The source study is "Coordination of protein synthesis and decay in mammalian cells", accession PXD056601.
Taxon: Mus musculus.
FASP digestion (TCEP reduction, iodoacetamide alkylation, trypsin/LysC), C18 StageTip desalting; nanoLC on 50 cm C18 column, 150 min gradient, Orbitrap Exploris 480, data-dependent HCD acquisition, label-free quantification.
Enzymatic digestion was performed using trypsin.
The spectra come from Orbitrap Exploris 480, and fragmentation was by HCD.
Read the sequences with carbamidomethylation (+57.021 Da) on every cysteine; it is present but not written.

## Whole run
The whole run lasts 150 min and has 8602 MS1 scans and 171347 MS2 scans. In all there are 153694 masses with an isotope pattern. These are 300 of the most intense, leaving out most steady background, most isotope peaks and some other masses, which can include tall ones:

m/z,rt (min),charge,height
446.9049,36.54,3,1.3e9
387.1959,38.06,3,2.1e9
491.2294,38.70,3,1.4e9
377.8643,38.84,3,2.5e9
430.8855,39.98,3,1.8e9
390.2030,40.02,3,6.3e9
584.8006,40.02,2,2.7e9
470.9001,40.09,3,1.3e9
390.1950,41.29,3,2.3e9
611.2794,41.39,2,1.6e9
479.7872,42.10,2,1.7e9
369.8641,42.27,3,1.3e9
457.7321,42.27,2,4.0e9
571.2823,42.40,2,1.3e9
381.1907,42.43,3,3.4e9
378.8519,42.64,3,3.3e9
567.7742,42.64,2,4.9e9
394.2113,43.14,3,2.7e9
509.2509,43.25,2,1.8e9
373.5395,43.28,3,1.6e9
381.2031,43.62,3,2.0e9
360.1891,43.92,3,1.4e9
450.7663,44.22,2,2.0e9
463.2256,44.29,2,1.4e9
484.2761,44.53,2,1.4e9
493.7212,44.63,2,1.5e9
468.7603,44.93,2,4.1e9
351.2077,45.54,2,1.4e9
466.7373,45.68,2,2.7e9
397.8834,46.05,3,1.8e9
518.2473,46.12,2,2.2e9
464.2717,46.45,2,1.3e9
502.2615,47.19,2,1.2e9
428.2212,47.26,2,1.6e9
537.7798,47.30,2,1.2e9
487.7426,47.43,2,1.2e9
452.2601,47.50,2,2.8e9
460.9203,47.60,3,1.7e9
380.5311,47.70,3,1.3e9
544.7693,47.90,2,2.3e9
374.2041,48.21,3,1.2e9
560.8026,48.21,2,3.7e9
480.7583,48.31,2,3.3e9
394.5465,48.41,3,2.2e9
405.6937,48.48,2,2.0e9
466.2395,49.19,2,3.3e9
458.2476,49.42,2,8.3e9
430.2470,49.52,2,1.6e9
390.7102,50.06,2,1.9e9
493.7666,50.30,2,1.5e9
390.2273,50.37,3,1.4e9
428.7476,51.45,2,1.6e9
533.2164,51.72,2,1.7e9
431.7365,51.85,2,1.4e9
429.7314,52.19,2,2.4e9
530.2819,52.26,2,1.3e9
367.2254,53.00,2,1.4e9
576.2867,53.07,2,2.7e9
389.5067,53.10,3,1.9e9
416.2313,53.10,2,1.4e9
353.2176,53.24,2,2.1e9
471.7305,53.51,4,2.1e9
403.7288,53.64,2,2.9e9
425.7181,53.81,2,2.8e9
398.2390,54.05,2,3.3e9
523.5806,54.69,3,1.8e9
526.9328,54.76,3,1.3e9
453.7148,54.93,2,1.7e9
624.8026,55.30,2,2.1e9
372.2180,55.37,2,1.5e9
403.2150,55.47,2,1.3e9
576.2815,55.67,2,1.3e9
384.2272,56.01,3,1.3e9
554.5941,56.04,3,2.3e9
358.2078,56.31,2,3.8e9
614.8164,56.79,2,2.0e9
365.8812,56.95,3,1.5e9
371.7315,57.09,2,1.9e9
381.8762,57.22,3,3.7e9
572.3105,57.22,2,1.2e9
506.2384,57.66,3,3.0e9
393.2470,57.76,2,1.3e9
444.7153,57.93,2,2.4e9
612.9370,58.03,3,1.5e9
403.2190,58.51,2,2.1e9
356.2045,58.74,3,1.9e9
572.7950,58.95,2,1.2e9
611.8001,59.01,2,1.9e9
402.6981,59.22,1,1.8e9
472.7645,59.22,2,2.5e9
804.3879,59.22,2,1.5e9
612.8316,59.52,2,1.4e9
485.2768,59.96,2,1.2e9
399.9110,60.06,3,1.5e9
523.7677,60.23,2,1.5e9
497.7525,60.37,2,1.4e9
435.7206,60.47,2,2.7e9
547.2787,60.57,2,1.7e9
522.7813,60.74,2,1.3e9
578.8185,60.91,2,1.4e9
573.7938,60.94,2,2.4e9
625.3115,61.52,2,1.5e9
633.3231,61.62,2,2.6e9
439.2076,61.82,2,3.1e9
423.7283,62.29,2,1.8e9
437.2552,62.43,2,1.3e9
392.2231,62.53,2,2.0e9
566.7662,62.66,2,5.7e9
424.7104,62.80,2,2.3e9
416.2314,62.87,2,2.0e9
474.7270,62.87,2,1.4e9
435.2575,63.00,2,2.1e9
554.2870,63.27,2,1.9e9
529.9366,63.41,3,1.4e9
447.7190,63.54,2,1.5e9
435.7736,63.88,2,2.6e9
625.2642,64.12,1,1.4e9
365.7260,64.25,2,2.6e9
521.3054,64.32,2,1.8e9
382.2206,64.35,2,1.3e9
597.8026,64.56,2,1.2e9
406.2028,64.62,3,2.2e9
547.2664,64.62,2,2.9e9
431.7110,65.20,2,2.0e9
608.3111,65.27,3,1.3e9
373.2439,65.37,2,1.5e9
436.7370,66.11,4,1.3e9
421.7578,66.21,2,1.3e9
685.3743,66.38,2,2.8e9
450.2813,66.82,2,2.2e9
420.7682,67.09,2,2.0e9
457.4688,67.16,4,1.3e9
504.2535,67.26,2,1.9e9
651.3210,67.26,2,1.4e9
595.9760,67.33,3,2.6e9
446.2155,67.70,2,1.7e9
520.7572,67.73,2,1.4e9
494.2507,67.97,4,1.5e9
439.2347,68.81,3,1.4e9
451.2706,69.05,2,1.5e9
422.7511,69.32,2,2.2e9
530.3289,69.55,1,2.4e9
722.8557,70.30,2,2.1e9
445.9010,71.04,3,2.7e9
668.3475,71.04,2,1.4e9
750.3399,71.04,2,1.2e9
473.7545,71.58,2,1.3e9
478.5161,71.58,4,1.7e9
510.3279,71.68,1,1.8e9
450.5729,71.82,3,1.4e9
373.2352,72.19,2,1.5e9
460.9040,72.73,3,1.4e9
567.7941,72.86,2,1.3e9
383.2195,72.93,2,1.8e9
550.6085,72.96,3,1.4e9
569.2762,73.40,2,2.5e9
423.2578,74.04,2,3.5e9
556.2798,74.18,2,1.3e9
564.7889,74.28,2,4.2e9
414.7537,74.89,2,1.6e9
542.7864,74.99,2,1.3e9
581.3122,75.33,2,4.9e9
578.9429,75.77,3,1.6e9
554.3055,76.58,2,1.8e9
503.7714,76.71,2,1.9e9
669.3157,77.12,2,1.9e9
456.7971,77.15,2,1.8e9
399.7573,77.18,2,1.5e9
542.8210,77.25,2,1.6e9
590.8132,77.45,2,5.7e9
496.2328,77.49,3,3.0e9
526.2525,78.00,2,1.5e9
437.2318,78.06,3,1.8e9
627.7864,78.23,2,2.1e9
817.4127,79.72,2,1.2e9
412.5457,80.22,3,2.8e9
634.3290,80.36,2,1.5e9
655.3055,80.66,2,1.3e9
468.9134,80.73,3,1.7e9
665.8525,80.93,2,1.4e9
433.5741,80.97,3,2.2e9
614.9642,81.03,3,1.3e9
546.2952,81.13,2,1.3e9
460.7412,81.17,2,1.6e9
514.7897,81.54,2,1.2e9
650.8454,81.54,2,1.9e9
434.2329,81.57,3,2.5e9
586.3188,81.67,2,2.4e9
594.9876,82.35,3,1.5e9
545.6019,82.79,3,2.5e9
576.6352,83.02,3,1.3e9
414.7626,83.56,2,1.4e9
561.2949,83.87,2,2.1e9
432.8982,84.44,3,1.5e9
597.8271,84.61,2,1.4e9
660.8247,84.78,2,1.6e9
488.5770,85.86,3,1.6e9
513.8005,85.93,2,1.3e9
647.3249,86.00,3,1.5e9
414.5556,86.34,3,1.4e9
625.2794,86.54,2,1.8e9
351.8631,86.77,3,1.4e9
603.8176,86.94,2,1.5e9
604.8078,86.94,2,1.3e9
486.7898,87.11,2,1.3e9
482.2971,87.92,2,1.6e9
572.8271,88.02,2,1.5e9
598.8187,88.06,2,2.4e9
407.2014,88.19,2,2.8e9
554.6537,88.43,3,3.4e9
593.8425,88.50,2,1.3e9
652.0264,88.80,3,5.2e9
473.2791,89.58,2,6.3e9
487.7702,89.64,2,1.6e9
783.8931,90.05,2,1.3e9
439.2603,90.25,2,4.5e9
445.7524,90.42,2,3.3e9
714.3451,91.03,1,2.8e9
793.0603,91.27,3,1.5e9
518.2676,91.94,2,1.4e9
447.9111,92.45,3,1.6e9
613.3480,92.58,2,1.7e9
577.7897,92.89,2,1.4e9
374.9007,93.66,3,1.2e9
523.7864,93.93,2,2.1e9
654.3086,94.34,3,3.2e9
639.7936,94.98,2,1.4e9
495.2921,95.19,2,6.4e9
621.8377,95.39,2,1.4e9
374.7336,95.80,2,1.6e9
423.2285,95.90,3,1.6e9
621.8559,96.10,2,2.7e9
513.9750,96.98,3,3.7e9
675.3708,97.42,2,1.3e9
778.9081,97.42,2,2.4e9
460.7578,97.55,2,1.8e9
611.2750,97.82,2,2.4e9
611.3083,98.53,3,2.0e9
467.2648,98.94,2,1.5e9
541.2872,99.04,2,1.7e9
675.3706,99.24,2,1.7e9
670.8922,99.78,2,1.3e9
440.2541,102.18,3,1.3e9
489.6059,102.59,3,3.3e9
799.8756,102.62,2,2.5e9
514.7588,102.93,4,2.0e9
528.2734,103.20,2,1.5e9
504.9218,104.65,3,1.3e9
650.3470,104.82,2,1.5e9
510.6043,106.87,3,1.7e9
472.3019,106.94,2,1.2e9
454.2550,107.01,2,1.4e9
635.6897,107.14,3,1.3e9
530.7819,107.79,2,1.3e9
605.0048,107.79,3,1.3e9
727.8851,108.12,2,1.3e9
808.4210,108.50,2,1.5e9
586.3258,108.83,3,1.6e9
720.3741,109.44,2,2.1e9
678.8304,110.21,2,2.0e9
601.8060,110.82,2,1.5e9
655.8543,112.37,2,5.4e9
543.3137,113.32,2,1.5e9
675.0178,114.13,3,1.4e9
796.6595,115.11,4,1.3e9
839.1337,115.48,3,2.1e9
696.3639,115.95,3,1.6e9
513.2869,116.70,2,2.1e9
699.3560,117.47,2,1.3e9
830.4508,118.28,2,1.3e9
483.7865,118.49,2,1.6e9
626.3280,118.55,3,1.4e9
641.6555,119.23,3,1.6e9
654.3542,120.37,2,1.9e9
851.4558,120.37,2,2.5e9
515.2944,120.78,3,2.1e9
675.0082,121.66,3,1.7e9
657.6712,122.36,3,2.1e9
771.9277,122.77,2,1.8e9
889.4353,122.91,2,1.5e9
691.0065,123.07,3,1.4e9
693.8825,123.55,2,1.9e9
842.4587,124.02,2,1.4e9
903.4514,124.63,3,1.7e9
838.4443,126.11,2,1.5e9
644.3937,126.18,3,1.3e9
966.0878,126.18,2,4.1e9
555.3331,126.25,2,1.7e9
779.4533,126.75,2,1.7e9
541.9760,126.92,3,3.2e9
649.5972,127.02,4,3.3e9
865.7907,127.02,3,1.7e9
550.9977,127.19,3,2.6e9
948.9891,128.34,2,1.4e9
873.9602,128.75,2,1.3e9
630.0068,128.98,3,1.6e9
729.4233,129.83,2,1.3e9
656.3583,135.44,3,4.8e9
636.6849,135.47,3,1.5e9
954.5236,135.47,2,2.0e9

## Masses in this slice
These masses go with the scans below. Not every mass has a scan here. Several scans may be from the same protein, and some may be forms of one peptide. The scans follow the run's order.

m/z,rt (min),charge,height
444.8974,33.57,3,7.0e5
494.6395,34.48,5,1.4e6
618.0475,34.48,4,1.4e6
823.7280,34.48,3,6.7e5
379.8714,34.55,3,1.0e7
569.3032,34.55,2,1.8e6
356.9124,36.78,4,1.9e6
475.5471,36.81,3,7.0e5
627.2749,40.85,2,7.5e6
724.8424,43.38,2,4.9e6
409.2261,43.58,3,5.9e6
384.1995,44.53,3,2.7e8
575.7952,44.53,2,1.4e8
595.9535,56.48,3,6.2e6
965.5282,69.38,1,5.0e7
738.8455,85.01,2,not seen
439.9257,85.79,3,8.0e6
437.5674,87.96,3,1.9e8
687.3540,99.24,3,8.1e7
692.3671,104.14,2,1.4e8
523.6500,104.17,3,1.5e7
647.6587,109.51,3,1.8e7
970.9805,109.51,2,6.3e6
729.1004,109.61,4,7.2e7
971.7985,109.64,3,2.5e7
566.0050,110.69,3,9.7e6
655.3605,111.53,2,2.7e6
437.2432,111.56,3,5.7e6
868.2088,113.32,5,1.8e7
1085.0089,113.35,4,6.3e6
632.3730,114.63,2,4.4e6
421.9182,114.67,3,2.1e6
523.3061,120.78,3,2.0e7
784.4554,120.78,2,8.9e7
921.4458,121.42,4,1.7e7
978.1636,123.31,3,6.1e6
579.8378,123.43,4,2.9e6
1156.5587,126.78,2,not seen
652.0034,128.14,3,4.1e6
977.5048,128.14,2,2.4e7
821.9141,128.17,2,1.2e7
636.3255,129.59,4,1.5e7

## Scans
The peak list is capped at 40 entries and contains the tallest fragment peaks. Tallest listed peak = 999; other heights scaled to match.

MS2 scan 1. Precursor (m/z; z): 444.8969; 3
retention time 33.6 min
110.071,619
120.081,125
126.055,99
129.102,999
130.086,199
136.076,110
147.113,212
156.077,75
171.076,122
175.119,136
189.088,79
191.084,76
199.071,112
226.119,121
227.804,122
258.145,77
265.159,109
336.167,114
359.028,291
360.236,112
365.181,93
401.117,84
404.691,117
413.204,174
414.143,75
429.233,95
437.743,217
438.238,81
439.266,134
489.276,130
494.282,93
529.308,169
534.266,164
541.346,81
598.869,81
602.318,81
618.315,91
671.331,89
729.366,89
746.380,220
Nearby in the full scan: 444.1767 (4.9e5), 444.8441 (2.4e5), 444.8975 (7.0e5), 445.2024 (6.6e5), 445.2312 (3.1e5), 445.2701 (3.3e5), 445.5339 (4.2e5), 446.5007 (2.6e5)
Assigned peaks: {"y1": 147.113, "y3": 360.236, "y4": 489.276, "y5": 618.315, "y6": 746.380, "y7(2+)": 437.743, "y8(2+)": 494.282, "y10(2+)": 602.318, "y1-18": 129.102, "y1-17": 130.086, "y6-17(2+)": 365.181, "y7-17(2+)": 429.233, "b2-18": 199.071, "a2": 189.088}
Peptide matches: {"ESELKQEEGRK": "99%"}
Protein: MKIAA1250 protein (mKIAA1250, Q80TG7)

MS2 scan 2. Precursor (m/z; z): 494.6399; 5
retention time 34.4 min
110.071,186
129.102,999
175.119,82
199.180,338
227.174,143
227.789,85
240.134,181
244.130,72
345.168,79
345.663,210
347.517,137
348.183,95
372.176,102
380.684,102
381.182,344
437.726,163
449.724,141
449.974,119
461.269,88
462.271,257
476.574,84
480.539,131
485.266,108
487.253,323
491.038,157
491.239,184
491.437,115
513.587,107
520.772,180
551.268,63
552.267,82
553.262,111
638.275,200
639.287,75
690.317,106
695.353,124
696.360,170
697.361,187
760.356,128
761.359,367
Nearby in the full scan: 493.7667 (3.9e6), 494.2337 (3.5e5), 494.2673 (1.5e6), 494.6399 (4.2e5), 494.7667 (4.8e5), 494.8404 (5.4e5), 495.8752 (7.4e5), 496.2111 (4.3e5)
Assigned peaks: {"y4": 487.253, "y4(2+)": 244.130, "y9(2+)": 520.772, "y9(3+)": 347.517, "y13(3+)": 476.574, "y1-18": 129.102, "b6-18": 638.275, "precursor-18(5+)": 491.038, "precursor-17(5+)": 491.239, "precursor-17(5+) 13C": 491.437}
Peptide matches: {"EGEKPDEKESGDKPEAQKPNEK": "60%", "something else": "40%"}
Protein: Hypoxia up-regulated protein 1 (Hyou1, Q9JKR6), if the peptide is right

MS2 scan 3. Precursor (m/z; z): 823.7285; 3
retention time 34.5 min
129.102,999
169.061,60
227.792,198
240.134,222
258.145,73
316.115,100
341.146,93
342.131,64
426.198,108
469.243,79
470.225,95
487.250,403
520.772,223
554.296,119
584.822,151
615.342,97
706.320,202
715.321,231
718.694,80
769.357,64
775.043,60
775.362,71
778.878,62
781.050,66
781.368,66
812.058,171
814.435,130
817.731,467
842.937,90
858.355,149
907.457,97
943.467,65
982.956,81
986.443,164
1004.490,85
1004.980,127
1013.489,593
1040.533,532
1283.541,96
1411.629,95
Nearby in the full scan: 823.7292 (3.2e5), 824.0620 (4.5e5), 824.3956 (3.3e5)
Assigned peaks: {"y4": 487.250, "y5": 615.342, "y7": 814.435, "y8": 943.467, "y9": 1040.533, "y9(2+)": 520.772, "y10(2+)": 584.822, "y14(2+)": 778.878, "y15(2+)": 842.937, "y16(2+)": 907.457, "y18(2+)": 1013.489, "y19(3+)": 718.694, "b3": 316.115, "b13(2+)": 715.321, "y1-18": 129.102, "y2-18": 258.145, "y4-18": 469.243, "y4-17": 470.225, "y18-18(2+)": 1004.490, "y18-17(2+)": 1004.980, "b2-18": 169.061, "b4-18": 426.198, "b12-18": 1283.541, "b13-18": 1411.629, "b13-18(2+)": 706.320, "b18-18(2+)": 982.956, "precursor-18(3+)": 817.731, "internal PNE": 341.146, "internal PDE": 342.131, "internal PEAQK": 554.296}
Peptide matches: {"EGEKPDEKESGDKPEAQKPNEK": "99%"}
Protein: Hypoxia up-regulated protein 1 (Hyou1, Q9JKR6)

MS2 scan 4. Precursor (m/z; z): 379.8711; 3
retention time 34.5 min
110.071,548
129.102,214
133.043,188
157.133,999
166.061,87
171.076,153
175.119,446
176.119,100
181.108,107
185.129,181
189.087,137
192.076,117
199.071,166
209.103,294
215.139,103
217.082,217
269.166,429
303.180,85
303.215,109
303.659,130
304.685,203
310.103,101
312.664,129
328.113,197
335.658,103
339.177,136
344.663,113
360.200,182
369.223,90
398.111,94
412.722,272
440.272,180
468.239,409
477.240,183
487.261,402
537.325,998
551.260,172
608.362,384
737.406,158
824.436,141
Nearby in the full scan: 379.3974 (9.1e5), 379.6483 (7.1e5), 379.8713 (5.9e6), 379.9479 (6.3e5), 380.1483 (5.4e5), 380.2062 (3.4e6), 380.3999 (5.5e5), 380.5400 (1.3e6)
Assigned peaks: {"y1": 175.119, "y2": 303.215, "y3": 440.272, "y4": 537.325, "y4(2+)": 269.166, "y5": 608.362, "y5(2+)": 304.685, "y6": 737.406, "y7": 824.436, "y7(2+)": 412.722, "y8(2+)": 477.240, "b2": 185.129, "y6-18(2+)": 360.200, "y8-18(2+)": 468.239, "a2": 157.133, "internal ES-28": 189.087, "internal ES-18": 199.071, "internal ES": 217.082, "immonium H": 110.071}
Peptide matches: {"ALESEAPHKR": "99%"}
Protein: CDKN2A-interacting protein (Cdkn2aip, Q8BI72)

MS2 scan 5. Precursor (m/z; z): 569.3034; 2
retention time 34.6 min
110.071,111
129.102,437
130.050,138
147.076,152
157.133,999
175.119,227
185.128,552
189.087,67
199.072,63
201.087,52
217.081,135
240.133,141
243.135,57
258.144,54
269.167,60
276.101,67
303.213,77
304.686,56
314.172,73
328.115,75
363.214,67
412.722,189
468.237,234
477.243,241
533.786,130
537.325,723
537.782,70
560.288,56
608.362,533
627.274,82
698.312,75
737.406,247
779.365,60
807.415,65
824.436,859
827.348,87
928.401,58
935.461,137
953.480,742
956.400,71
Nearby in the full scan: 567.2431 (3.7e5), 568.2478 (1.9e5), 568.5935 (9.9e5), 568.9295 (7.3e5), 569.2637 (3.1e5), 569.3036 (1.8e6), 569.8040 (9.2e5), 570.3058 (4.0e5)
The same neutral mass as scan 4, in a different charge state and at about the same time. Recurring here: that scan's y2, y4, y5, y5(2+), y6, y7, y7(2+) and y8(2+).
Assigned peaks: {"y1": 175.119, "y2": 303.213, "y4": 537.325, "y5": 608.362, "y5(2+)": 304.686, "y6": 737.406, "y7": 824.436, "y7(2+)": 412.722, "y8": 953.480, "y8(2+)": 477.243, "y9(2+)": 533.786, "b2": 185.128, "b3": 314.172, "y7-17": 807.415, "y8-18": 935.461, "y8-18(2+)": 468.237, "a2": 157.133, "internal ES-28": 189.087, "internal ES-18": 199.072, "internal EA": 201.087, "internal ES": 217.081, "internal LE": 243.135, "internal PHK": 363.214, "immonium H": 110.071}
Peptide matches: {"ALESEAPHKR": "99%"}
Protein: CDKN2A-interacting protein (Cdkn2aip, Q8BI72)

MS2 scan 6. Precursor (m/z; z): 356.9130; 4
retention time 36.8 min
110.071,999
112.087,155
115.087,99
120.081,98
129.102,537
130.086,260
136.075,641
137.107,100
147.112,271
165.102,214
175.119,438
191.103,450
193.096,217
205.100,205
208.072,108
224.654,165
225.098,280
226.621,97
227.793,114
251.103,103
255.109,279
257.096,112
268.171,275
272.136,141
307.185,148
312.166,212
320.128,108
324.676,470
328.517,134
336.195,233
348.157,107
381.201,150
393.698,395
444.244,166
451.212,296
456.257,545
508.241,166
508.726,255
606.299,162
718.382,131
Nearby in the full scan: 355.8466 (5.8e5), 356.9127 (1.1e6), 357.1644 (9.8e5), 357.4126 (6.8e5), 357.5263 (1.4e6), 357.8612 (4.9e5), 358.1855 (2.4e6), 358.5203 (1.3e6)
Assigned peaks: {"y1": 175.119, "y4(2+)": 312.166, "y5(2+)": 393.698, "y6(2+)": 451.212, "y7(2+)": 508.726, "b2": 272.136, "b3(2+)": 205.100, "b5(2+)": 320.128, "y4-17": 606.299, "b2-17": 255.109, "a3": 381.201, "immonium H": 110.071, "immonium R-17": 112.087, "immonium Y": 136.075}
Peptide matches: {"DRHDDYYRER": "99%"}
Protein: Cleavage and polyadenylation specificity factor subunit 6 (Cpsf6, Q6NVF9)

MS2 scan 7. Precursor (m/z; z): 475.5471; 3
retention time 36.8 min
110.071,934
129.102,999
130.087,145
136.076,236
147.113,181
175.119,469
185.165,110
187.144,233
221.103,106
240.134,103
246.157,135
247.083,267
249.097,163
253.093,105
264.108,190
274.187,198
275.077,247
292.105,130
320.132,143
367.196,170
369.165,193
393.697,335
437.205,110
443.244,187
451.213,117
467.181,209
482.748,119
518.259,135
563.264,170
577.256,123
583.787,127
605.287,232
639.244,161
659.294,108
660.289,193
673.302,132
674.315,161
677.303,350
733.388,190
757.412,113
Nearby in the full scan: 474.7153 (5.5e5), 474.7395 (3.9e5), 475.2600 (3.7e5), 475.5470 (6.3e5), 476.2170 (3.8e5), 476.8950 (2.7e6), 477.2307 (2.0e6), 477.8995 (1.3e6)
The same neutral mass as scan 6, in a different charge state and at about the same time. Recurring here: scan 6's b5(2+), y1, y5(2+) and y6(2+).
Assigned peaks: {"y1": 175.119, "y5(2+)": 393.697, "y6(2+)": 451.213, "y8(2+)": 577.256, "y9(3+)": 437.205, "b5": 639.244, "b5(2+)": 320.132, "y3-17": 443.244, "immonium H": 110.071, "immonium Y": 136.076}
Peptide matches: {"DRHDDYYRER": "90%"}
Protein: Cleavage and polyadenylation specificity factor subunit 6 (Cpsf6, Q6NVF9)

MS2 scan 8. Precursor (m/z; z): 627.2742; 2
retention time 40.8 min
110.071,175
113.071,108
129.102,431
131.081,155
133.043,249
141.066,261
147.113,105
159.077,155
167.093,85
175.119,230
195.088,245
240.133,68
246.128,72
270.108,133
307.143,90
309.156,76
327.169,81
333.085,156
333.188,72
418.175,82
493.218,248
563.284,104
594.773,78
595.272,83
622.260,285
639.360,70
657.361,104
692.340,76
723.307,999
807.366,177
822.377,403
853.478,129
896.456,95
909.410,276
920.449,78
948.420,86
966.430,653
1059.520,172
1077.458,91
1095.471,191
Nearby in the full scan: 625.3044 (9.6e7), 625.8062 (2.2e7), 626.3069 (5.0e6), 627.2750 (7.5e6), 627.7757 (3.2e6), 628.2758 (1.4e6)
Assigned peaks: {"y1": 175.119, "y3": 333.188, "y4": 493.218, "y5": 622.260, "y6": 723.307, "y7": 822.377, "y8": 909.410, "y9": 966.430, "y10": 1095.471, "b2": 159.077, "y9-18": 948.420, "y10-18": 1077.458, "b2-18": 141.066, "b3-18": 270.108, "a2": 131.081, "immonium C(cam)": 133.043}
Peptide matches: {"GTEGSVTECASR": "99%"}
Protein: Lysyl oxidase homolog 3 (Loxl3, Q9Z175)

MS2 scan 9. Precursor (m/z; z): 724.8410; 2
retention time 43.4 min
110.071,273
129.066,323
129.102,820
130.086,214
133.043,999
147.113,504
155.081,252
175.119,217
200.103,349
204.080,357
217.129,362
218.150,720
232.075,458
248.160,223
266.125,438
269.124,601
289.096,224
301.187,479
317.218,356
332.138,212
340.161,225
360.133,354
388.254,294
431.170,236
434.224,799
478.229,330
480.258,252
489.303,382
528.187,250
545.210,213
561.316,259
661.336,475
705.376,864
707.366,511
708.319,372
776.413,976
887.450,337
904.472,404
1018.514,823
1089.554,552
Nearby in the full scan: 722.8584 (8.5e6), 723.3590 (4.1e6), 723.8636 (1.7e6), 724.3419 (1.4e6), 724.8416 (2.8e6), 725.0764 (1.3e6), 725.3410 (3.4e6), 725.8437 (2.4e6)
Assigned peaks: {"y1": 147.113, "y2": 218.150, "y3": 317.218, "y4": 388.254, "y5": 489.303, "y7": 705.376, "y8": 776.413, "y9": 904.472, "y10": 1018.514, "y11": 1089.554, "b2": 129.066, "b3": 200.103, "b4": 360.133, "b5": 431.170, "b6": 545.210, "y1-18": 129.102, "y1-17": 130.086, "y9-17": 887.450, "b6-17": 528.187, "a4": 332.138, "internal AC-28": 204.080, "internal AC": 232.075, "internal GAC": 289.096, "immonium C(cam)": 133.043}
Peptide matches: {"AGACANQASETAVAK": "99%"}
Protein: ATP-citrate synthase (Acly, Q91V92)

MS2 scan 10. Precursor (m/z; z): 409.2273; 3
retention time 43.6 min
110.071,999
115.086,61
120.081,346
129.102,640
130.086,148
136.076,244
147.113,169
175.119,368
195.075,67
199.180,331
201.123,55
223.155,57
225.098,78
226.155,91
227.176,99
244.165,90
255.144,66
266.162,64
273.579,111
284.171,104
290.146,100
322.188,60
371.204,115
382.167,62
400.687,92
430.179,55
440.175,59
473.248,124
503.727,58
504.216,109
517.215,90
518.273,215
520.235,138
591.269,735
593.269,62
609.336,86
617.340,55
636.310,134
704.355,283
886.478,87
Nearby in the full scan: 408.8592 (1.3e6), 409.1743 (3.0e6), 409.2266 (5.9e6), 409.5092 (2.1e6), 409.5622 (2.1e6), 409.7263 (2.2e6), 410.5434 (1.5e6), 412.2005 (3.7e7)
Assigned peaks: {"y1": 147.113, "y2": 284.171, "y3": 371.204, "y4": 518.273, "y5": 617.340, "y8": 886.478, "b6": 609.336, "y1-18": 129.102, "y1-17": 130.086, "y2-18": 266.162, "b2-17": 195.075, "b3-18": 322.188, "immonium H": 110.071, "immonium F": 120.081}
Peptide matches: {"NPKPATVFSHK": "99%"}
Protein: GPI-anchor transamidase (Pigk, Q9CXY9)

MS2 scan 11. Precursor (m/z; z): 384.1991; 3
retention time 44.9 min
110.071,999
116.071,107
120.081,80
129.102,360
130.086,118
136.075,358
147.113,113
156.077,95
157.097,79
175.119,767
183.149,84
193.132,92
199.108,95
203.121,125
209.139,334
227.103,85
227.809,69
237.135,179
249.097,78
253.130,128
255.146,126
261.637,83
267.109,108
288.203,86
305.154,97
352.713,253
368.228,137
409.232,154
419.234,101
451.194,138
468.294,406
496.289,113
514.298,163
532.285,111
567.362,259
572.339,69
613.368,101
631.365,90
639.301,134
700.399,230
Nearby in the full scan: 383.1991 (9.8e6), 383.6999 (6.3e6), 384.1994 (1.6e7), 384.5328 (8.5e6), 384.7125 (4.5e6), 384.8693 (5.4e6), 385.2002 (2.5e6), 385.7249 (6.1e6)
Assigned peaks: {"y1": 175.119, "y2": 288.203, "y3(2+)": 193.132, "y4": 514.298, "y5": 613.368, "y6": 700.399, "y7(2+)": 419.234, "y9(2+)": 532.285, "b4": 451.194, "y3-17": 368.228, "y4-18": 496.289, "a2": 157.097, "internal PE-28": 199.108, "internal PE": 227.103, "internal EH-18": 249.097, "internal EH": 267.109, "immonium H": 110.071}
Peptide matches: {"SPEHSVEPIR": "99%"}
Protein: MKIAA1250 protein (mKIAA1250, Q80TG7)

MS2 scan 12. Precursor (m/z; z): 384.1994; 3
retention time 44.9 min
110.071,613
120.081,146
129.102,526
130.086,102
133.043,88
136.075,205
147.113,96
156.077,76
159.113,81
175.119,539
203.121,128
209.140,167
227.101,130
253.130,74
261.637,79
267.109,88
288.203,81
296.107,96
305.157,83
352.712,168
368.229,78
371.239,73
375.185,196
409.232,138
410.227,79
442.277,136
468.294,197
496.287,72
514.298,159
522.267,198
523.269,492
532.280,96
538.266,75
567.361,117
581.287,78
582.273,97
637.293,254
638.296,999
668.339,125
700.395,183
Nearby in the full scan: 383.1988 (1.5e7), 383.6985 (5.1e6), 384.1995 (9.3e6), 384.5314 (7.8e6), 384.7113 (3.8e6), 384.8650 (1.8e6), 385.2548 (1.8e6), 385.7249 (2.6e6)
Same precursor as scan 11 and at about the same time. Shared peaks include that scan's y1, y2, y4, y6 and y9(2+).
Assigned peaks: {"y1": 175.119, "y2": 288.203, "y4": 514.298, "y6": 700.395, "y9(2+)": 532.280, "b6": 637.293, "y3-17": 368.229, "y4-18": 496.287, "y7-18(2+)": 410.227, "y9-18(2+)": 523.269, "immonium H": 110.071}
Peptide matches: {"SPEHSVEPIR": "99%"}
Protein: MKIAA1250 protein (mKIAA1250, Q80TG7)

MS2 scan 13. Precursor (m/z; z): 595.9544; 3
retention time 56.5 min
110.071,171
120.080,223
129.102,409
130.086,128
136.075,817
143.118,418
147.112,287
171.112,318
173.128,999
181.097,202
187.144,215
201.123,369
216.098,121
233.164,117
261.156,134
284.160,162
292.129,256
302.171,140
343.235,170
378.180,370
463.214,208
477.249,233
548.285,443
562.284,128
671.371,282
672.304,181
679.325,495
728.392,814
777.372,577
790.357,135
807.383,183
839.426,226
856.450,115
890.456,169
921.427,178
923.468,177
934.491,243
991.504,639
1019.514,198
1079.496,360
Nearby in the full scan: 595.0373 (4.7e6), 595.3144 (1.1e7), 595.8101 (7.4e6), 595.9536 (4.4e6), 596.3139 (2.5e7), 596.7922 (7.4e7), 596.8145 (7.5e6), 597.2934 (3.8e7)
Assigned peaks: {"y9": 923.468, "b2": 261.156, "a2": 233.164, "immonium H": 110.071, "immonium F": 120.080}
Peptide matches: {"FLNENSSAPVAHGESAR": "60%", "something else": "40%"}
Protein: MKIAA1250 protein (mKIAA1250, Q80TG7), if the peptide is right
Probable co-eluting peptide: TVTISQVSDNK, charge 2, m/z 596.31; its peaks: y1 147.112, b2 201.123, b3 302.171, y4 463.214, y5 562.284, y7 777.372, y8 890.456, y9 991.504

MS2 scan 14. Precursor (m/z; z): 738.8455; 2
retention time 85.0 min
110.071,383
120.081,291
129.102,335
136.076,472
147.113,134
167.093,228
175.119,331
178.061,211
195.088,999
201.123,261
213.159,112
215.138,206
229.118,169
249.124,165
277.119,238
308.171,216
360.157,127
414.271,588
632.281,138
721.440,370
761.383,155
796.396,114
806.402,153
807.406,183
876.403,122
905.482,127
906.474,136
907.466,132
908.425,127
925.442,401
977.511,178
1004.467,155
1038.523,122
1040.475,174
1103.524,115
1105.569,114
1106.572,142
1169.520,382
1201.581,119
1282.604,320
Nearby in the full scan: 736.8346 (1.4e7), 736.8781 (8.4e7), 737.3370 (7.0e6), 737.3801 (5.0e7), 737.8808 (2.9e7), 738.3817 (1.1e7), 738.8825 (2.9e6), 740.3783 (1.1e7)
Assigned peaks: {"y1": 175.119, "y7": 925.442, "y8": 1040.475, "y9": 1169.520, "y10": 1282.604, "b2": 195.088, "b3": 308.171, "y7-17": 908.425, "a2": 167.093, "immonium H": 110.071, "immonium F": 120.081}
Peptide matches: {"GHIEDQAEQFFR": "90%"}
Protein: GPI-anchor transamidase (Pigk, Q9CXY9)

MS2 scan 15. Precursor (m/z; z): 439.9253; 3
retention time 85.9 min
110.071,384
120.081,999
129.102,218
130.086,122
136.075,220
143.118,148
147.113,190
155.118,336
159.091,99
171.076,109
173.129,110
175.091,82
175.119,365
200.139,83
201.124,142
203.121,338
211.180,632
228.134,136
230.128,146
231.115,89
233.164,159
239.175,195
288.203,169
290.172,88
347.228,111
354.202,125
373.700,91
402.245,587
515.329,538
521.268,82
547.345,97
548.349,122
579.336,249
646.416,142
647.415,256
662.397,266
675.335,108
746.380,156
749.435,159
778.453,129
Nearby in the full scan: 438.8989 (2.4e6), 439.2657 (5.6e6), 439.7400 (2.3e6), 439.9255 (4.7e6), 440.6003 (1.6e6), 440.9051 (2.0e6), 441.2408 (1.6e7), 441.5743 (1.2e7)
Assigned peaks: {"y1": 175.119, "y2": 288.203, "y5": 579.336, "y5(2+)": 290.172, "y7": 749.435, "a2": 201.124, "immonium H": 110.071}
Peptide matches: {"VEVQIGIPGHLR": "90%"}
Protein: Lysyl oxidase homolog 3 (Loxl3, Q9Z175)

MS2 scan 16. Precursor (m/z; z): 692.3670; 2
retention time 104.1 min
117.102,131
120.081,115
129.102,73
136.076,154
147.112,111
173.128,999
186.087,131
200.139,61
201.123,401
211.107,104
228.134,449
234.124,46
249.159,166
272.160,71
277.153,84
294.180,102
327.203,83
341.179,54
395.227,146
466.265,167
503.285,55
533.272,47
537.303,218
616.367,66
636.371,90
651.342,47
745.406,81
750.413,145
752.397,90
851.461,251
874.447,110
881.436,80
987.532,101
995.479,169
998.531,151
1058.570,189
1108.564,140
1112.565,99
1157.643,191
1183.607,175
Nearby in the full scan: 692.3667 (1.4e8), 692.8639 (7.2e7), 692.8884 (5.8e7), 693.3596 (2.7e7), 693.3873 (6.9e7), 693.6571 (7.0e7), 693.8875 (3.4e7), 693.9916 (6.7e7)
Assigned peaks: {"y1": 147.112, "y2": 294.180, "y3": 395.227, "y4": 466.265, "y5": 537.303, "y6": 636.371, "y7": 750.413, "y8": 851.461, "y9": 998.531, "y10": 1112.565, "y11": 1183.607, "b2": 201.123, "b3": 272.160, "b5": 533.272, "y1-18": 129.102, "y2-17": 277.153, "a2": 173.128, "internal AN": 186.087, "immonium F": 120.081}
Peptide matches: {"SIANFTNVAATFK": "99%"}
Protein: ATP-citrate synthase (Acly, Q91V92)

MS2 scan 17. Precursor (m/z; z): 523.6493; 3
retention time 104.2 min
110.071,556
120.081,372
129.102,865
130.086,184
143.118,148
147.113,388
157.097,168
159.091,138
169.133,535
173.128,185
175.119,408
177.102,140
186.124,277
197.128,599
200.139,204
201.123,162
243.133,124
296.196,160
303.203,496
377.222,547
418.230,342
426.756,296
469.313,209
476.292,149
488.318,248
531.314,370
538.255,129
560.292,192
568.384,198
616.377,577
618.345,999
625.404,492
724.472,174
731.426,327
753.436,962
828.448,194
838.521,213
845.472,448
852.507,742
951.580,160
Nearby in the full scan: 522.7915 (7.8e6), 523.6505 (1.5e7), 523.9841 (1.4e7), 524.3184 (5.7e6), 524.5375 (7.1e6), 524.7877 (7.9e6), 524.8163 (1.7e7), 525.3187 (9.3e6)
Assigned peaks: {"y1": 147.113, "y3": 303.203, "y4": 418.230, "y5": 531.314, "y6": 618.345, "y7": 731.426, "y8": 845.472, "b2": 186.124, "b5": 469.313, "b6": 568.384, "b7": 625.404, "b8": 724.472, "b9": 838.521, "y1-18": 129.102, "y1-17": 130.086, "y8-17": 828.448}
Peptide matches: {"GKLGLVGVNLSLDGVK": "99%"}
Protein: ATP-citrate synthase (Acly, Q91V92)

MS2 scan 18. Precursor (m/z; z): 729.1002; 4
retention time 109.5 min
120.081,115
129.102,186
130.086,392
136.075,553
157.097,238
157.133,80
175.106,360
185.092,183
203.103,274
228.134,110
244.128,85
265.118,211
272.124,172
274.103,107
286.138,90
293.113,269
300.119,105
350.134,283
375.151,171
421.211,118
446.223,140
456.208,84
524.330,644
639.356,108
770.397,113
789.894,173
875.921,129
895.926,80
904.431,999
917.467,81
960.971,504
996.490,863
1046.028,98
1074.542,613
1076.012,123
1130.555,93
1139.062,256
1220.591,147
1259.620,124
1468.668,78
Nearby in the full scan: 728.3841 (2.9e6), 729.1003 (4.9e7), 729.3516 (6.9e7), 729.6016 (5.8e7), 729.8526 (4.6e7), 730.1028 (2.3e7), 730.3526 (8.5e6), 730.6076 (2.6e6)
Assigned peaks: {"y4": 524.330, "y5": 639.356, "y6": 770.397, "y7": 917.467, "y11": 1259.620, "y13(2+)": 789.894, "y15(2+)": 875.921, "y16(2+)": 904.431, "y17(2+)": 960.971, "y18(2+)": 996.490, "y19(2+)": 1046.028, "y20(2+)": 1074.542, "y21(2+)": 1139.062, "b2": 203.103, "b4": 375.151, "b13": 1220.591, "y21-17(2+)": 1130.555, "b2-18": 185.092, "b3-18": 300.119, "b5-18": 456.208, "b18-18(2+)": 895.926, "a2": 175.106, "internal GV-28": 129.102, "internal GV": 157.097, "internal GVA": 228.134, "internal YE-28": 265.118, "internal DGV": 272.124, "internal TDG": 274.103, "internal EGV": 286.138, "internal YE": 293.113, "internal YEG": 350.134, "immonium F": 120.081, "immonium Y": 136.075}
Peptide matches: {"TTDGVYEGVAIGGDRYPGSTFMDHVLR": "99%"}
Protein: ATP-citrate synthase (Acly, Q91V92)

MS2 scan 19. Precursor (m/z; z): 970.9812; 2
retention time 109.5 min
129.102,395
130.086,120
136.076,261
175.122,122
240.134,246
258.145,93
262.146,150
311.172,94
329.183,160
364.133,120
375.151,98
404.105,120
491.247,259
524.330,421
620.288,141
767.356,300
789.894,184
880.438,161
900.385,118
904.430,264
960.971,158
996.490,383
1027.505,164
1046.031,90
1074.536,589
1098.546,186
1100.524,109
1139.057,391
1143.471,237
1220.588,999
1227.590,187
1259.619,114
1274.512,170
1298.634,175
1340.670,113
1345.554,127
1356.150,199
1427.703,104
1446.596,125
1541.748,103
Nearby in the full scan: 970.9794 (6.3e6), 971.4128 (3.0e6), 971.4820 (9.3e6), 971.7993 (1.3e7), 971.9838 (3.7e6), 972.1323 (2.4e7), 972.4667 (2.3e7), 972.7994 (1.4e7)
Assigned peaks: {"y4": 491.247, "y5": 620.288, "y6": 767.356, "y7": 880.438, "y8": 1027.505, "y9": 1098.546, "y10": 1227.590, "y11": 1340.670, "y12": 1427.703, "y13": 1541.748, "b2": 258.145, "b3": 329.183, "y1-18": 129.102, "y1-17": 130.086, "b2-18": 240.134, "b3-18": 311.172}
Peptide matches: {"EKAANSLEAFIFETQDK": "99%"}
Protein: Hypoxia up-regulated protein 1 (Hyou1, Q9JKR6)

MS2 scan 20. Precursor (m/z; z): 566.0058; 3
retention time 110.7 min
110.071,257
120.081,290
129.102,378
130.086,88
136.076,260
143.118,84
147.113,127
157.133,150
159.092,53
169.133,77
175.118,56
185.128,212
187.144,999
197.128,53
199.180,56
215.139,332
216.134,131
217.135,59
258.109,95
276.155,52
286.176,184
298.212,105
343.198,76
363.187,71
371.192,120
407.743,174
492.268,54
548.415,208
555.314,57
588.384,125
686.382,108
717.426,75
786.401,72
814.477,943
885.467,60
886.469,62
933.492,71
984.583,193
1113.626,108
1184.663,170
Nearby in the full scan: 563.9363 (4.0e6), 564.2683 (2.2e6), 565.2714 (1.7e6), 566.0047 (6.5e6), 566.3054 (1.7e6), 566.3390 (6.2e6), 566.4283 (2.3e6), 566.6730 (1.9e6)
Assigned peaks: {"y1": 147.113, "y5": 588.384, "y6": 717.426, "y7": 814.477, "y7(2+)": 407.743, "y9": 984.583, "y10": 1113.626, "y11": 1184.663, "b2": 215.139, "b3": 286.176, "y1-18": 129.102, "y1-17": 130.086, "b2-18": 197.128, "a2": 187.144, "internal IA-28": 157.133, "internal IA": 185.128, "internal AEG": 258.109, "internal IAI": 298.212, "internal IAEG": 371.192}
Peptide matches: {"TIAIIAEGIPEALTRK": "99%"}
Protein: ATP-citrate synthase (Acly, Q91V92)

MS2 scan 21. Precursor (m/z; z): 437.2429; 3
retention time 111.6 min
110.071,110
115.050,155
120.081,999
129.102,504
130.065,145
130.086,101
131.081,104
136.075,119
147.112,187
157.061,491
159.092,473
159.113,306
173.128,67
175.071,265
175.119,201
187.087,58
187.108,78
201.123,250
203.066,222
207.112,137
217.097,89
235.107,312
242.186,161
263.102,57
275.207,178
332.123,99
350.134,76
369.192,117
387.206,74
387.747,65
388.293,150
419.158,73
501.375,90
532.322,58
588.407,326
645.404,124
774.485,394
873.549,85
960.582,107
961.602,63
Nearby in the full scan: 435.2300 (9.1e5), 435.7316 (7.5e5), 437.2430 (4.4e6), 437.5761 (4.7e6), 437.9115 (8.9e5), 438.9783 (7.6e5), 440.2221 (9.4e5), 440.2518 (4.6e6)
Assigned peaks: {"y1": 147.112, "y2": 275.207, "y3": 388.293, "y4": 501.375, "y5": 588.407, "y6": 774.485, "y6(2+)": 387.747, "y7": 873.549, "y8": 960.582, "b2": 203.066, "b3": 350.134, "y1-18": 129.102, "y1-17": 130.086, "b3-18": 332.123, "b4-18": 419.158, "a2": 175.071, "internal SV-28": 159.113, "internal SI-28": 173.128, "internal SV": 187.108, "internal SI": 201.123, "internal FS-28": 207.112, "internal FS-18": 217.097, "internal FS": 235.107, "internal LK": 242.186, "internal DF": 263.102, "immonium F": 120.081, "immonium W": 159.092}
Peptide matches: {"SDFSVWSILKK": "99%"}
Protein: Oxysterol-binding protein-related protein 2 (Osbpl2, Q8BX94)

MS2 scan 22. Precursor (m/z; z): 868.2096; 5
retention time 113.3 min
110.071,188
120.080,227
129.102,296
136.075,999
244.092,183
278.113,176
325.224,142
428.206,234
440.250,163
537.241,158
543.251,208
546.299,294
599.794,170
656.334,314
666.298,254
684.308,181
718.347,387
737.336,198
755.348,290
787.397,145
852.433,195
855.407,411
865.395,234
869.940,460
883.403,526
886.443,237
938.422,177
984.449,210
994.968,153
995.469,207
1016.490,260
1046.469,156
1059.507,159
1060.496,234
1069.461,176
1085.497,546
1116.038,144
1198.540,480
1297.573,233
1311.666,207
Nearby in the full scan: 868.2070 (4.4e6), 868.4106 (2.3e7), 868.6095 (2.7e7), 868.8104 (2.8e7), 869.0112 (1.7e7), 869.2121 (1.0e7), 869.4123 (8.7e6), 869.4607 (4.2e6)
Assigned peaks: {"y5": 546.299, "y7": 718.347, "y8": 855.407, "y8(2+)": 428.206, "y9": 984.449, "y10": 1085.497, "y10(2+)": 543.251, "y11(2+)": 599.794, "y12": 1311.666, "y12(2+)": 656.334, "y18(2+)": 994.968, "y20(2+)": 1116.038, "y23(3+)": 852.433, "b6": 537.241, "b7": 684.308, "b8": 755.348, "b9": 883.403, "b10": 1046.469, "b7-18": 666.298, "b8-18": 737.336, "b9-18": 865.395, "internal DQ": 244.092, "internal YN": 278.113, "internal PVK": 325.224, "immonium H": 110.071, "immonium F": 120.080, "immonium Y": 136.075, "y18(2+) 13C": 995.469}
Peptide matches: {"EGAAHAFAQYNMDQFTPVKIEGYDDQVLITEHGDLGNSR": "90%"}
Protein: F-actin-capping protein subunit alpha-1 (Capza1, P47753)

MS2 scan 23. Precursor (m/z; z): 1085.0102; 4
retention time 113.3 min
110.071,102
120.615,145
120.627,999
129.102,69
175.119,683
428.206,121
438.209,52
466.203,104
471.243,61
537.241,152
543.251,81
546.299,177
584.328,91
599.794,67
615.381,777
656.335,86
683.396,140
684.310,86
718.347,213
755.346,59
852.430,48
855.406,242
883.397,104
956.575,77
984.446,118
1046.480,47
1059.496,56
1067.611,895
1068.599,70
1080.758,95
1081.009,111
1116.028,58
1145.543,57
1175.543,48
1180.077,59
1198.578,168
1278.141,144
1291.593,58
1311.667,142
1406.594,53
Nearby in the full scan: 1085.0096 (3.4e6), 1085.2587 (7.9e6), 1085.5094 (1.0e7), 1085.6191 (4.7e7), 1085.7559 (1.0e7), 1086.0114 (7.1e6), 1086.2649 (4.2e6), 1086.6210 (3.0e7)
Same neutral mass as scan 22, in a different charge state and at about the same time. The peaks in common include that scan's y8(2+), y9, y10(2+), y11(2+), y12, y12(2+), y20(2+) and y23(3+).
Assigned peaks: {"y1": 175.119, "y5": 546.299, "y7": 718.347, "y8": 855.406, "y8(2+)": 428.206, "y9": 984.446, "y10(2+)": 543.251, "y11": 1198.578, "y11(2+)": 599.794, "y12": 1311.667, "y12(2+)": 656.335, "y19(2+)": 1059.496, "y20(2+)": 1116.028, "y21(2+)": 1180.077, "y23(2+)": 1278.141, "y23(3+)": 852.430, "b5": 466.203, "b6": 537.241, "b7": 684.310, "b8": 755.346, "b9": 883.397, "a5": 438.209, "precursor-17(4+)": 1080.758, "immonium H": 110.071, "precursor-17(4+) 13C": 1081.009}
Peptide matches: {"EGAAHAFAQYNMDQFTPVKIEGYDDQVLITEHGDLGNSR": "99%"}
Protein: F-actin-capping protein subunit alpha-1 (Capza1, P47753)

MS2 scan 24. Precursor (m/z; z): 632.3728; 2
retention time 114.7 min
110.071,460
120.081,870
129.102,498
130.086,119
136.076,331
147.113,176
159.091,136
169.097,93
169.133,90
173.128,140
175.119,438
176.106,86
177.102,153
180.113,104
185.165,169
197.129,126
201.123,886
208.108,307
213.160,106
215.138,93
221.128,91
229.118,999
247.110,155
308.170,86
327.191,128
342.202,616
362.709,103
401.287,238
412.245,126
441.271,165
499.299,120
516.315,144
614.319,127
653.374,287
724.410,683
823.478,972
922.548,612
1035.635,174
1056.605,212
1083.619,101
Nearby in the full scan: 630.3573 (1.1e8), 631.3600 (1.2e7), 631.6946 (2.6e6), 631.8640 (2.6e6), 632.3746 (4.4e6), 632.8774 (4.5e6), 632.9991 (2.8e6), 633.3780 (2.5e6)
Assigned peaks: {"y1": 175.119, "y3": 401.287, "y4": 516.315, "y5": 653.374, "y5(2+)": 327.191, "y6": 724.410, "y6(2+)": 362.709, "y7": 823.478, "y7(2+)": 412.245, "y8": 922.548, "y9": 1035.635, "b2": 229.118, "b3": 342.202, "b4": 441.271, "a2": 201.123, "internal LV-28": 185.165, "internal LV": 213.160, "internal VAH": 308.170, "immonium H": 110.071}
Peptide matches: {"DLLVVAHDLIR": "99%"}
Protein: Protein FAM118A (Fam118a, Q91YN1)

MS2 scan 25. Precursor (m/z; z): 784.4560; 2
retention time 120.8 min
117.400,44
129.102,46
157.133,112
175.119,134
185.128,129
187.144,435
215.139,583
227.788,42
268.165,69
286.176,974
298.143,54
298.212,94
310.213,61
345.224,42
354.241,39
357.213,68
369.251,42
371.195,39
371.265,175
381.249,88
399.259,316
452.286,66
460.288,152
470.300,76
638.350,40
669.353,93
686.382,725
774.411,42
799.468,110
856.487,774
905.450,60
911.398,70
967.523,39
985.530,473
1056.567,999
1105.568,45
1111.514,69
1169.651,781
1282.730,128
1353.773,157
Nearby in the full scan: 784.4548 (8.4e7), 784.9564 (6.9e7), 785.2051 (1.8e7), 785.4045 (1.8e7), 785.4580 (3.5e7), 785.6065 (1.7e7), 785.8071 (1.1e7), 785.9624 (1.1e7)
Compared with scan 20, the neutral mass is about 128.10 Da lighter. Recurring here: that scan's b2 and b3. Moved by the same mass: scan 20's y5 to 460.288 (y4 here), y7 to 686.382 (y6 here), y9 to 856.487 (y8 here), y10 to 985.530 (y9 here), y11 to 1056.567 (y10 here).
Assigned peaks: {"y1": 175.119, "y4": 460.288, "y6": 686.382, "y7": 799.468, "y8": 856.487, "y9": 985.530, "y10": 1056.567, "y11": 1169.651, "y12": 1282.730, "y13": 1353.773, "b2": 215.139, "b3": 286.176, "b4": 399.259, "y6-17": 669.353, "y9-18": 967.523, "b3-18": 268.165, "b4-18": 381.249, "a2": 187.144, "a4": 371.265, "internal IA-28": 157.133, "internal IA": 185.128, "internal IAI": 298.212, "internal AIIA": 369.251, "internal IAEG": 371.195}
Peptide matches: {"TIAIIAEGIPEALTR": "99%"}
Protein: ATP-citrate synthase (Acly, Q91V92)

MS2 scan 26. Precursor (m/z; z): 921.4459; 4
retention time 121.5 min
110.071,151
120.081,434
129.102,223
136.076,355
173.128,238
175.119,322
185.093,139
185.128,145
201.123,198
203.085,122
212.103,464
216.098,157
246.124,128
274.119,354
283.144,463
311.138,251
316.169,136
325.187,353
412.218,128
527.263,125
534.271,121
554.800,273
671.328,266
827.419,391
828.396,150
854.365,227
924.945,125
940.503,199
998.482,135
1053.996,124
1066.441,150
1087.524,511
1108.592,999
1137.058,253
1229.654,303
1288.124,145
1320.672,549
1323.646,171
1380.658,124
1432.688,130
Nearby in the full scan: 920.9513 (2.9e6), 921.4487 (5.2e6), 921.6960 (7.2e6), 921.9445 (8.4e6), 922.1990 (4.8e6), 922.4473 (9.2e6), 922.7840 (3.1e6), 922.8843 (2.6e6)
Assigned peaks: {"y1": 175.119, "y4": 534.271, "y5": 671.328, "y7": 827.419, "y8": 940.503, "y10": 1108.592, "y10(2+)": 554.800, "y12": 1320.672, "y20(2+)": 1087.524, "y21(2+)": 1137.058, "y24(2+)": 1288.124, "b2": 311.138, "y15-17(2+)": 828.396, "a2": 283.144, "internal SL-28": 173.128, "internal SP": 185.093, "internal AL": 185.128, "internal SL": 201.123, "internal MA": 203.085, "internal PN": 212.103, "internal SQ": 216.098, "internal IMA": 316.169, "internal PNI": 325.187, "internal SPNI": 412.218, "internal PNIMA": 527.263, "immonium H": 110.071, "immonium F": 120.081, "immonium Y": 136.076}
Peptide matches: {"FYSPNIMALASSQVGEDSLSHQPDPAIGVHLMDR": "90%"}
Protein: GPI-anchor transamidase (Pigk, Q9CXY9)

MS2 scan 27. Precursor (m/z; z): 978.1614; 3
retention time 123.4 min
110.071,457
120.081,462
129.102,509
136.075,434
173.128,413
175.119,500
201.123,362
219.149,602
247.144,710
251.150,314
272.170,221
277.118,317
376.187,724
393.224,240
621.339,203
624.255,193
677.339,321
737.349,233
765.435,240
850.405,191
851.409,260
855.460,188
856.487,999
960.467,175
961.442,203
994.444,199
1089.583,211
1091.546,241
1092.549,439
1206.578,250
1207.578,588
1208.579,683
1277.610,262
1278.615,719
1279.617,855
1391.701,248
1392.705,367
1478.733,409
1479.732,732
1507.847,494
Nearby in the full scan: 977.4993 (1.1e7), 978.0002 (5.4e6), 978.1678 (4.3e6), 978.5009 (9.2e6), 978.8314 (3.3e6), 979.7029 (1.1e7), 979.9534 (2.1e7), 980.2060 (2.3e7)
Assigned peaks: {"y1": 175.119, "y14": 1507.847, "y20(2+)": 1089.583, "b23-18(2+)": 1277.610, "immonium H": 110.071, "immonium Y": 136.075}
Peptide matches: {"EAEYYVAAVYEHPSVLSPNPLELVSR": "60%", "something else": "40%"}
Protein: Biotinidase (Btd, Q8CIF4), if the peptide is right

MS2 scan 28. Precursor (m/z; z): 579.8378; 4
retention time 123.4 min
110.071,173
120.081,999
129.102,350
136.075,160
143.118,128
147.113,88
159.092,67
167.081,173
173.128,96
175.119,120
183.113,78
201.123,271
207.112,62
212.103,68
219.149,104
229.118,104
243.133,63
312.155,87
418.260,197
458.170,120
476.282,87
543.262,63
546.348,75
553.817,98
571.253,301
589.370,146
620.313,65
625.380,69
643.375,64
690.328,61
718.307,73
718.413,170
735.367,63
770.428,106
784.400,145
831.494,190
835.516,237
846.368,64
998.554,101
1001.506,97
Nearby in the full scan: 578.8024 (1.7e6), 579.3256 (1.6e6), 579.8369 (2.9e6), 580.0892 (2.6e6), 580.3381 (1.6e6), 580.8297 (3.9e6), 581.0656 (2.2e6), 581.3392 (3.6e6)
Assigned peaks: {"y1": 175.119, "y5": 625.380, "y7": 835.516, "y7(2+)": 418.260, "y10(2+)": 553.817, "b7": 770.428, "b9": 998.554, "immonium H": 110.071}
Peptide matches: {"KLAQTLDLDVLGDVPLHLSIR": "90%"}
Protein: Iron-sulfur cluster transfer protein NUBPL (Nubpl, Q9CWD8)

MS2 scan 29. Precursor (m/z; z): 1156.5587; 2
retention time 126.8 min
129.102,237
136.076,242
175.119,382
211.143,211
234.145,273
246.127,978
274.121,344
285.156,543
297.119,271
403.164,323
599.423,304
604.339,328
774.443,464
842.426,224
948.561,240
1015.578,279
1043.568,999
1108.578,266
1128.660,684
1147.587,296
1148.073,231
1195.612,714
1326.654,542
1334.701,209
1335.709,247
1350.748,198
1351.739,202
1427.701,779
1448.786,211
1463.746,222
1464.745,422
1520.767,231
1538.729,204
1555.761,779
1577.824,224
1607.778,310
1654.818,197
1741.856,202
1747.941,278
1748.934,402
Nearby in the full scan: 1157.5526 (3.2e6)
Assigned peaks: {"y2": 234.145, "y5": 604.339, "y7": 774.443, "y9": 1015.578, "y13": 1463.746, "b2": 274.121, "b3": 403.164, "y1-18": 129.102, "a2": 246.127, "y13 13C": 1464.745}
Peptide matches: {"CIESNMLTDMTLQGIEQISK with an M+1 precursor": "80%", "something else": "20%"}

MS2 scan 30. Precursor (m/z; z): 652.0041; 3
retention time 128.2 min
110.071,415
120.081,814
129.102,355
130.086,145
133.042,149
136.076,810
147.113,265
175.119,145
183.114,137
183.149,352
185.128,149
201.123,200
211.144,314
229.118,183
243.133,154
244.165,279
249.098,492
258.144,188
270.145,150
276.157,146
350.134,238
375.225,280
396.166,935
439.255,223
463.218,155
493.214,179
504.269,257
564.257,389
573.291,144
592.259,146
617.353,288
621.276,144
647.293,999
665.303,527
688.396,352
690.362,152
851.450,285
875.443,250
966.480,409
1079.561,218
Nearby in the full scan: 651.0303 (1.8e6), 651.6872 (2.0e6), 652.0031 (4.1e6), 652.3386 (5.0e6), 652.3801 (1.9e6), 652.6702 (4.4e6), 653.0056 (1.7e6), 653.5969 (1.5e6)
Assigned peaks: {"y1": 147.113, "y2": 276.157, "y3": 375.225, "y4": 504.269, "y5": 617.353, "y6": 688.396, "y7": 851.450, "y8": 966.480, "y9": 1079.561, "b2": 249.098, "b3": 396.166, "b4": 493.214, "b5": 564.257, "b6": 665.303, "b8": 875.443, "y1-18": 129.102, "y1-17": 130.086, "y2-18": 258.144, "b6-18": 647.293, "internal PL-28": 183.149, "internal AL": 185.128, "internal LD-28": 201.123, "internal PL": 211.144, "internal LD": 229.118, "internal LE": 243.133, "internal PAT": 270.145, "internal DYA": 350.134, "internal PLLD": 439.255, "internal LDYA": 463.218, "immonium H": 110.071, "immonium F": 120.081, "immonium Y": 136.076}
Peptide matches: {"(pyro)-QHFPATPLLDYALEVEK": "99%"}
Protein: ATP-citrate synthase (Acly, Q91V92)

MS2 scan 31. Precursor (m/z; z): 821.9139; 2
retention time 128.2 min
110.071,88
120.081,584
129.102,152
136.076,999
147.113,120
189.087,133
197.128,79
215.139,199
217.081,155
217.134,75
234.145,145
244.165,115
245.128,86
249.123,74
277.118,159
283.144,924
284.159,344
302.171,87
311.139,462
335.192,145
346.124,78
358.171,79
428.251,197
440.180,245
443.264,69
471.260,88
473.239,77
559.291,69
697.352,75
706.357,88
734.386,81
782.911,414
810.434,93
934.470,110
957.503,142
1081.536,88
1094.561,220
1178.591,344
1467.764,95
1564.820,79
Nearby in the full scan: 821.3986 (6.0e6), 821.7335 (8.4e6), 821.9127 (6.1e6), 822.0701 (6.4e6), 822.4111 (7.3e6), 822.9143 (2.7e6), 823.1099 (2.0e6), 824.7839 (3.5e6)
Assigned peaks: {"y1": 147.113, "y2": 244.165, "y4": 428.251, "y5": 559.291, "y6": 706.357, "y8": 934.470, "y9": 1081.536, "y10": 1178.591, "b2": 189.087, "b3": 302.171, "y1-18": 129.102, "b3-18": 284.159, "internal PF-28": 217.134, "internal PF": 245.128, "internal PFLD": 473.239, "immonium F": 120.081, "immonium Y": 136.076}
Peptide matches: {"TSIYPFLDFMPSPK": "99%"}
Protein: Biotinidase (Btd, Q8CIF4)
Probable co-eluting peptide: YFEITDEPPYIHFLNTFTSK, charge 3, m/z 821.39; its peaks: y2 234.145, b2 311.139, y3 335.192, b3 440.180, y6 697.352, y7 810.434, y8 957.503, y9 1094.561, y12 1467.764, y13 1564.820

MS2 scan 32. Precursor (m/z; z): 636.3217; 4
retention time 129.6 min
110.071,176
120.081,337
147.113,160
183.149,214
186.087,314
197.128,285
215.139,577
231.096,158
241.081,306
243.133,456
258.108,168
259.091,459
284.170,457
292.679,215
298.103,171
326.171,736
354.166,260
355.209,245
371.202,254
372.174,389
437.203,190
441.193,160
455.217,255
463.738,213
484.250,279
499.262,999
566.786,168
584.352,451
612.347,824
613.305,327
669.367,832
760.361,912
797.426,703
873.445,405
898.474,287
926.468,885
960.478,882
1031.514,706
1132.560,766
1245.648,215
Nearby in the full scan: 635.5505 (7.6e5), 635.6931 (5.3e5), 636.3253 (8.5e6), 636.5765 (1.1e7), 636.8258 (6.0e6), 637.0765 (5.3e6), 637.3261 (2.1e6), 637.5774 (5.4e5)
Assigned peaks: {"y1": 147.113, "y2": 284.170, "y3": 355.209, "y4": 484.250, "y6": 760.361, "y7": 873.445, "y8": 960.478, "y9": 1031.514, "y10": 1132.560, "y10(2+)": 566.786, "y11": 1245.648, "b3": 371.202, "b4": 499.262, "b5": 612.347, "b6": 669.367, "b7": 797.426, "b8": 926.468, "b8(2+)": 463.738, "y6-17(2+)": 372.174, "b2-17(2+)": 120.081, "a5": 584.352, "a8": 898.474, "internal GQ": 186.087, "internal LT-18": 197.128, "internal LT": 215.139, "internal EE-28": 231.096, "internal EE-18": 241.081, "internal EL": 243.133, "internal QE": 258.108, "internal EE": 259.091, "immonium H": 110.071}
Peptide matches: {"VRDQLGQELEELTASLFEEAHK": "99%"}
Protein: RAB3A interacting protein (Rab3ip, A0A1W2P7K6)

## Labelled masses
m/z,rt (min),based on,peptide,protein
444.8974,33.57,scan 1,ESELKQEEGRK,MKIAA1250 protein (Q80TG7)
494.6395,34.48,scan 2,EGEKPDEKESGDKPEAQKPNEK (uncertain),"Hyou1, if the peptide is right"
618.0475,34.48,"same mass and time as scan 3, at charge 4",EGEKPDEKESGDKPEAQKPNEK,Hyou1
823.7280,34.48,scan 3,EGEKPDEKESGDKPEAQKPNEK,Hyou1
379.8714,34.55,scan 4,ALESEAPHKR,Cdkn2aip
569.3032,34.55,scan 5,ALESEAPHKR,Cdkn2aip
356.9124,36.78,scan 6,DRHDDYYRER,Cpsf6
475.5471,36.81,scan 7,DRHDDYYRER,Cpsf6
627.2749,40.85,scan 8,GTEGSVTECASR,Loxl3
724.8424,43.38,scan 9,AGACANQASETAVAK,Acly
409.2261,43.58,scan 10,NPKPATVFSHK,Pigk
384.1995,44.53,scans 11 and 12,SPEHSVEPIR,MKIAA1250 protein (Q80TG7)
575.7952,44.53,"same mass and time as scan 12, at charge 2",SPEHSVEPIR,MKIAA1250 protein (Q80TG7)
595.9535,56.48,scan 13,FLNENSSAPVAHGESAR (uncertain),"MKIAA1250 protein (Q80TG7), if the peptide is right"
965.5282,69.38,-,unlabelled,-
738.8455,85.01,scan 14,GHIEDQAEQFFR,Pigk
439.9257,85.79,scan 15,VEVQIGIPGHLR,Loxl3
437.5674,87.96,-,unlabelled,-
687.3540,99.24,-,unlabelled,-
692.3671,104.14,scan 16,SIANFTNVAATFK,Acly
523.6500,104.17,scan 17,GKLGLVGVNLSLDGVK,Acly
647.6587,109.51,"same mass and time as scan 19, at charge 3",EKAANSLEAFIFETQDK,Hyou1
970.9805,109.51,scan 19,EKAANSLEAFIFETQDK,Hyou1
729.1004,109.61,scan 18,TTDGVYEGVAIGGDRYPGSTFMDHVLR,Acly
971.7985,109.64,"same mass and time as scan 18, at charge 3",TTDGVYEGVAIGGDRYPGSTFMDHVLR,Acly
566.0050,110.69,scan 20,TIAIIAEGIPEALTRK,Acly
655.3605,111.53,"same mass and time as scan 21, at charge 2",SDFSVWSILKK,Osbpl2
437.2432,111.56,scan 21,SDFSVWSILKK,Osbpl2
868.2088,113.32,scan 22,EGAAHAFAQYNMDQFTPVKIEGYDDQVLITEHGDLGNSR,Capza1
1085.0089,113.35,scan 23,EGAAHAFAQYNMDQFTPVKIEGYDDQVLITEHGDLGNSR,Capza1
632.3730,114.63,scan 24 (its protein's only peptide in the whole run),DLLVVAHDLIR,Fam118a (rests on one peptide)
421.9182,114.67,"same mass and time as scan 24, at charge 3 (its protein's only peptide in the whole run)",DLLVVAHDLIR,Fam118a (rests on one peptide)
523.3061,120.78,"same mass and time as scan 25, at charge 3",TIAIIAEGIPEALTR,Acly
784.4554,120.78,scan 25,TIAIIAEGIPEALTR,Acly
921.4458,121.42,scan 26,FYSPNIMALASSQVGEDSLSHQPDPAIGVHLMDR,Pigk
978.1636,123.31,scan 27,EAEYYVAAVYEHPSVLSPNPLELVSR (uncertain),"Btd, if the peptide is right"
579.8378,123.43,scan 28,KLAQTLDLDVLGDVPLHLSIR,Nubpl
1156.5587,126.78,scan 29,CIESNMLTDMTLQGIEQISK with an M+1 precursor (uncertain),-
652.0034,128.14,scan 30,(pyro)-QHFPATPLLDYALEVEK,Acly
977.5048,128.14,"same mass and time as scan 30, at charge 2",(pyro)-QHFPATPLLDYALEVEK,Acly
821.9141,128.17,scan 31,TSIYPFLDFMPSPK,Btd
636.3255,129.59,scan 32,VRDQLGQELEELTASLFEEAHK,Rab3ip

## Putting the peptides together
- Scans 1, 11 and 12: 2 peptides of MKIAA1250 protein (mKIAA1250, Q80TG7). These scans cover residues 1361-1371 and 1478-1487 of its 1693 residues. Scan 13 may belong here too.
- Scans 3 and 19: 2 peptides of Hypoxia up-regulated protein 1 (Hyou1, Q9JKR6). These scans cover residues 648-669 and 737-753 of its 999 residues. Scan 2 may belong here too.
- Scans 8 and 15: 2 peptides of Lysyl oxidase homolog 3 (Loxl3, Q9Z175). These scans cover residues 117-128 and 431-442 of its 754 residues.
- Scans 9, 16, 17, 18, 20, 25 and 30: 7 peptides of ATP-citrate synthase (Acly, Q91V92). These scans cover residues 67-82, 343-355, 583-598, 667-693, 751-765 and 986-1002 of its 1091 residues.
- Scans 10, 14 and 26: 3 peptides of GPI-anchor transamidase (Pigk, Q9CXY9). These scans cover residues 28-39, 96-106 and 215-248 of its 395 residues.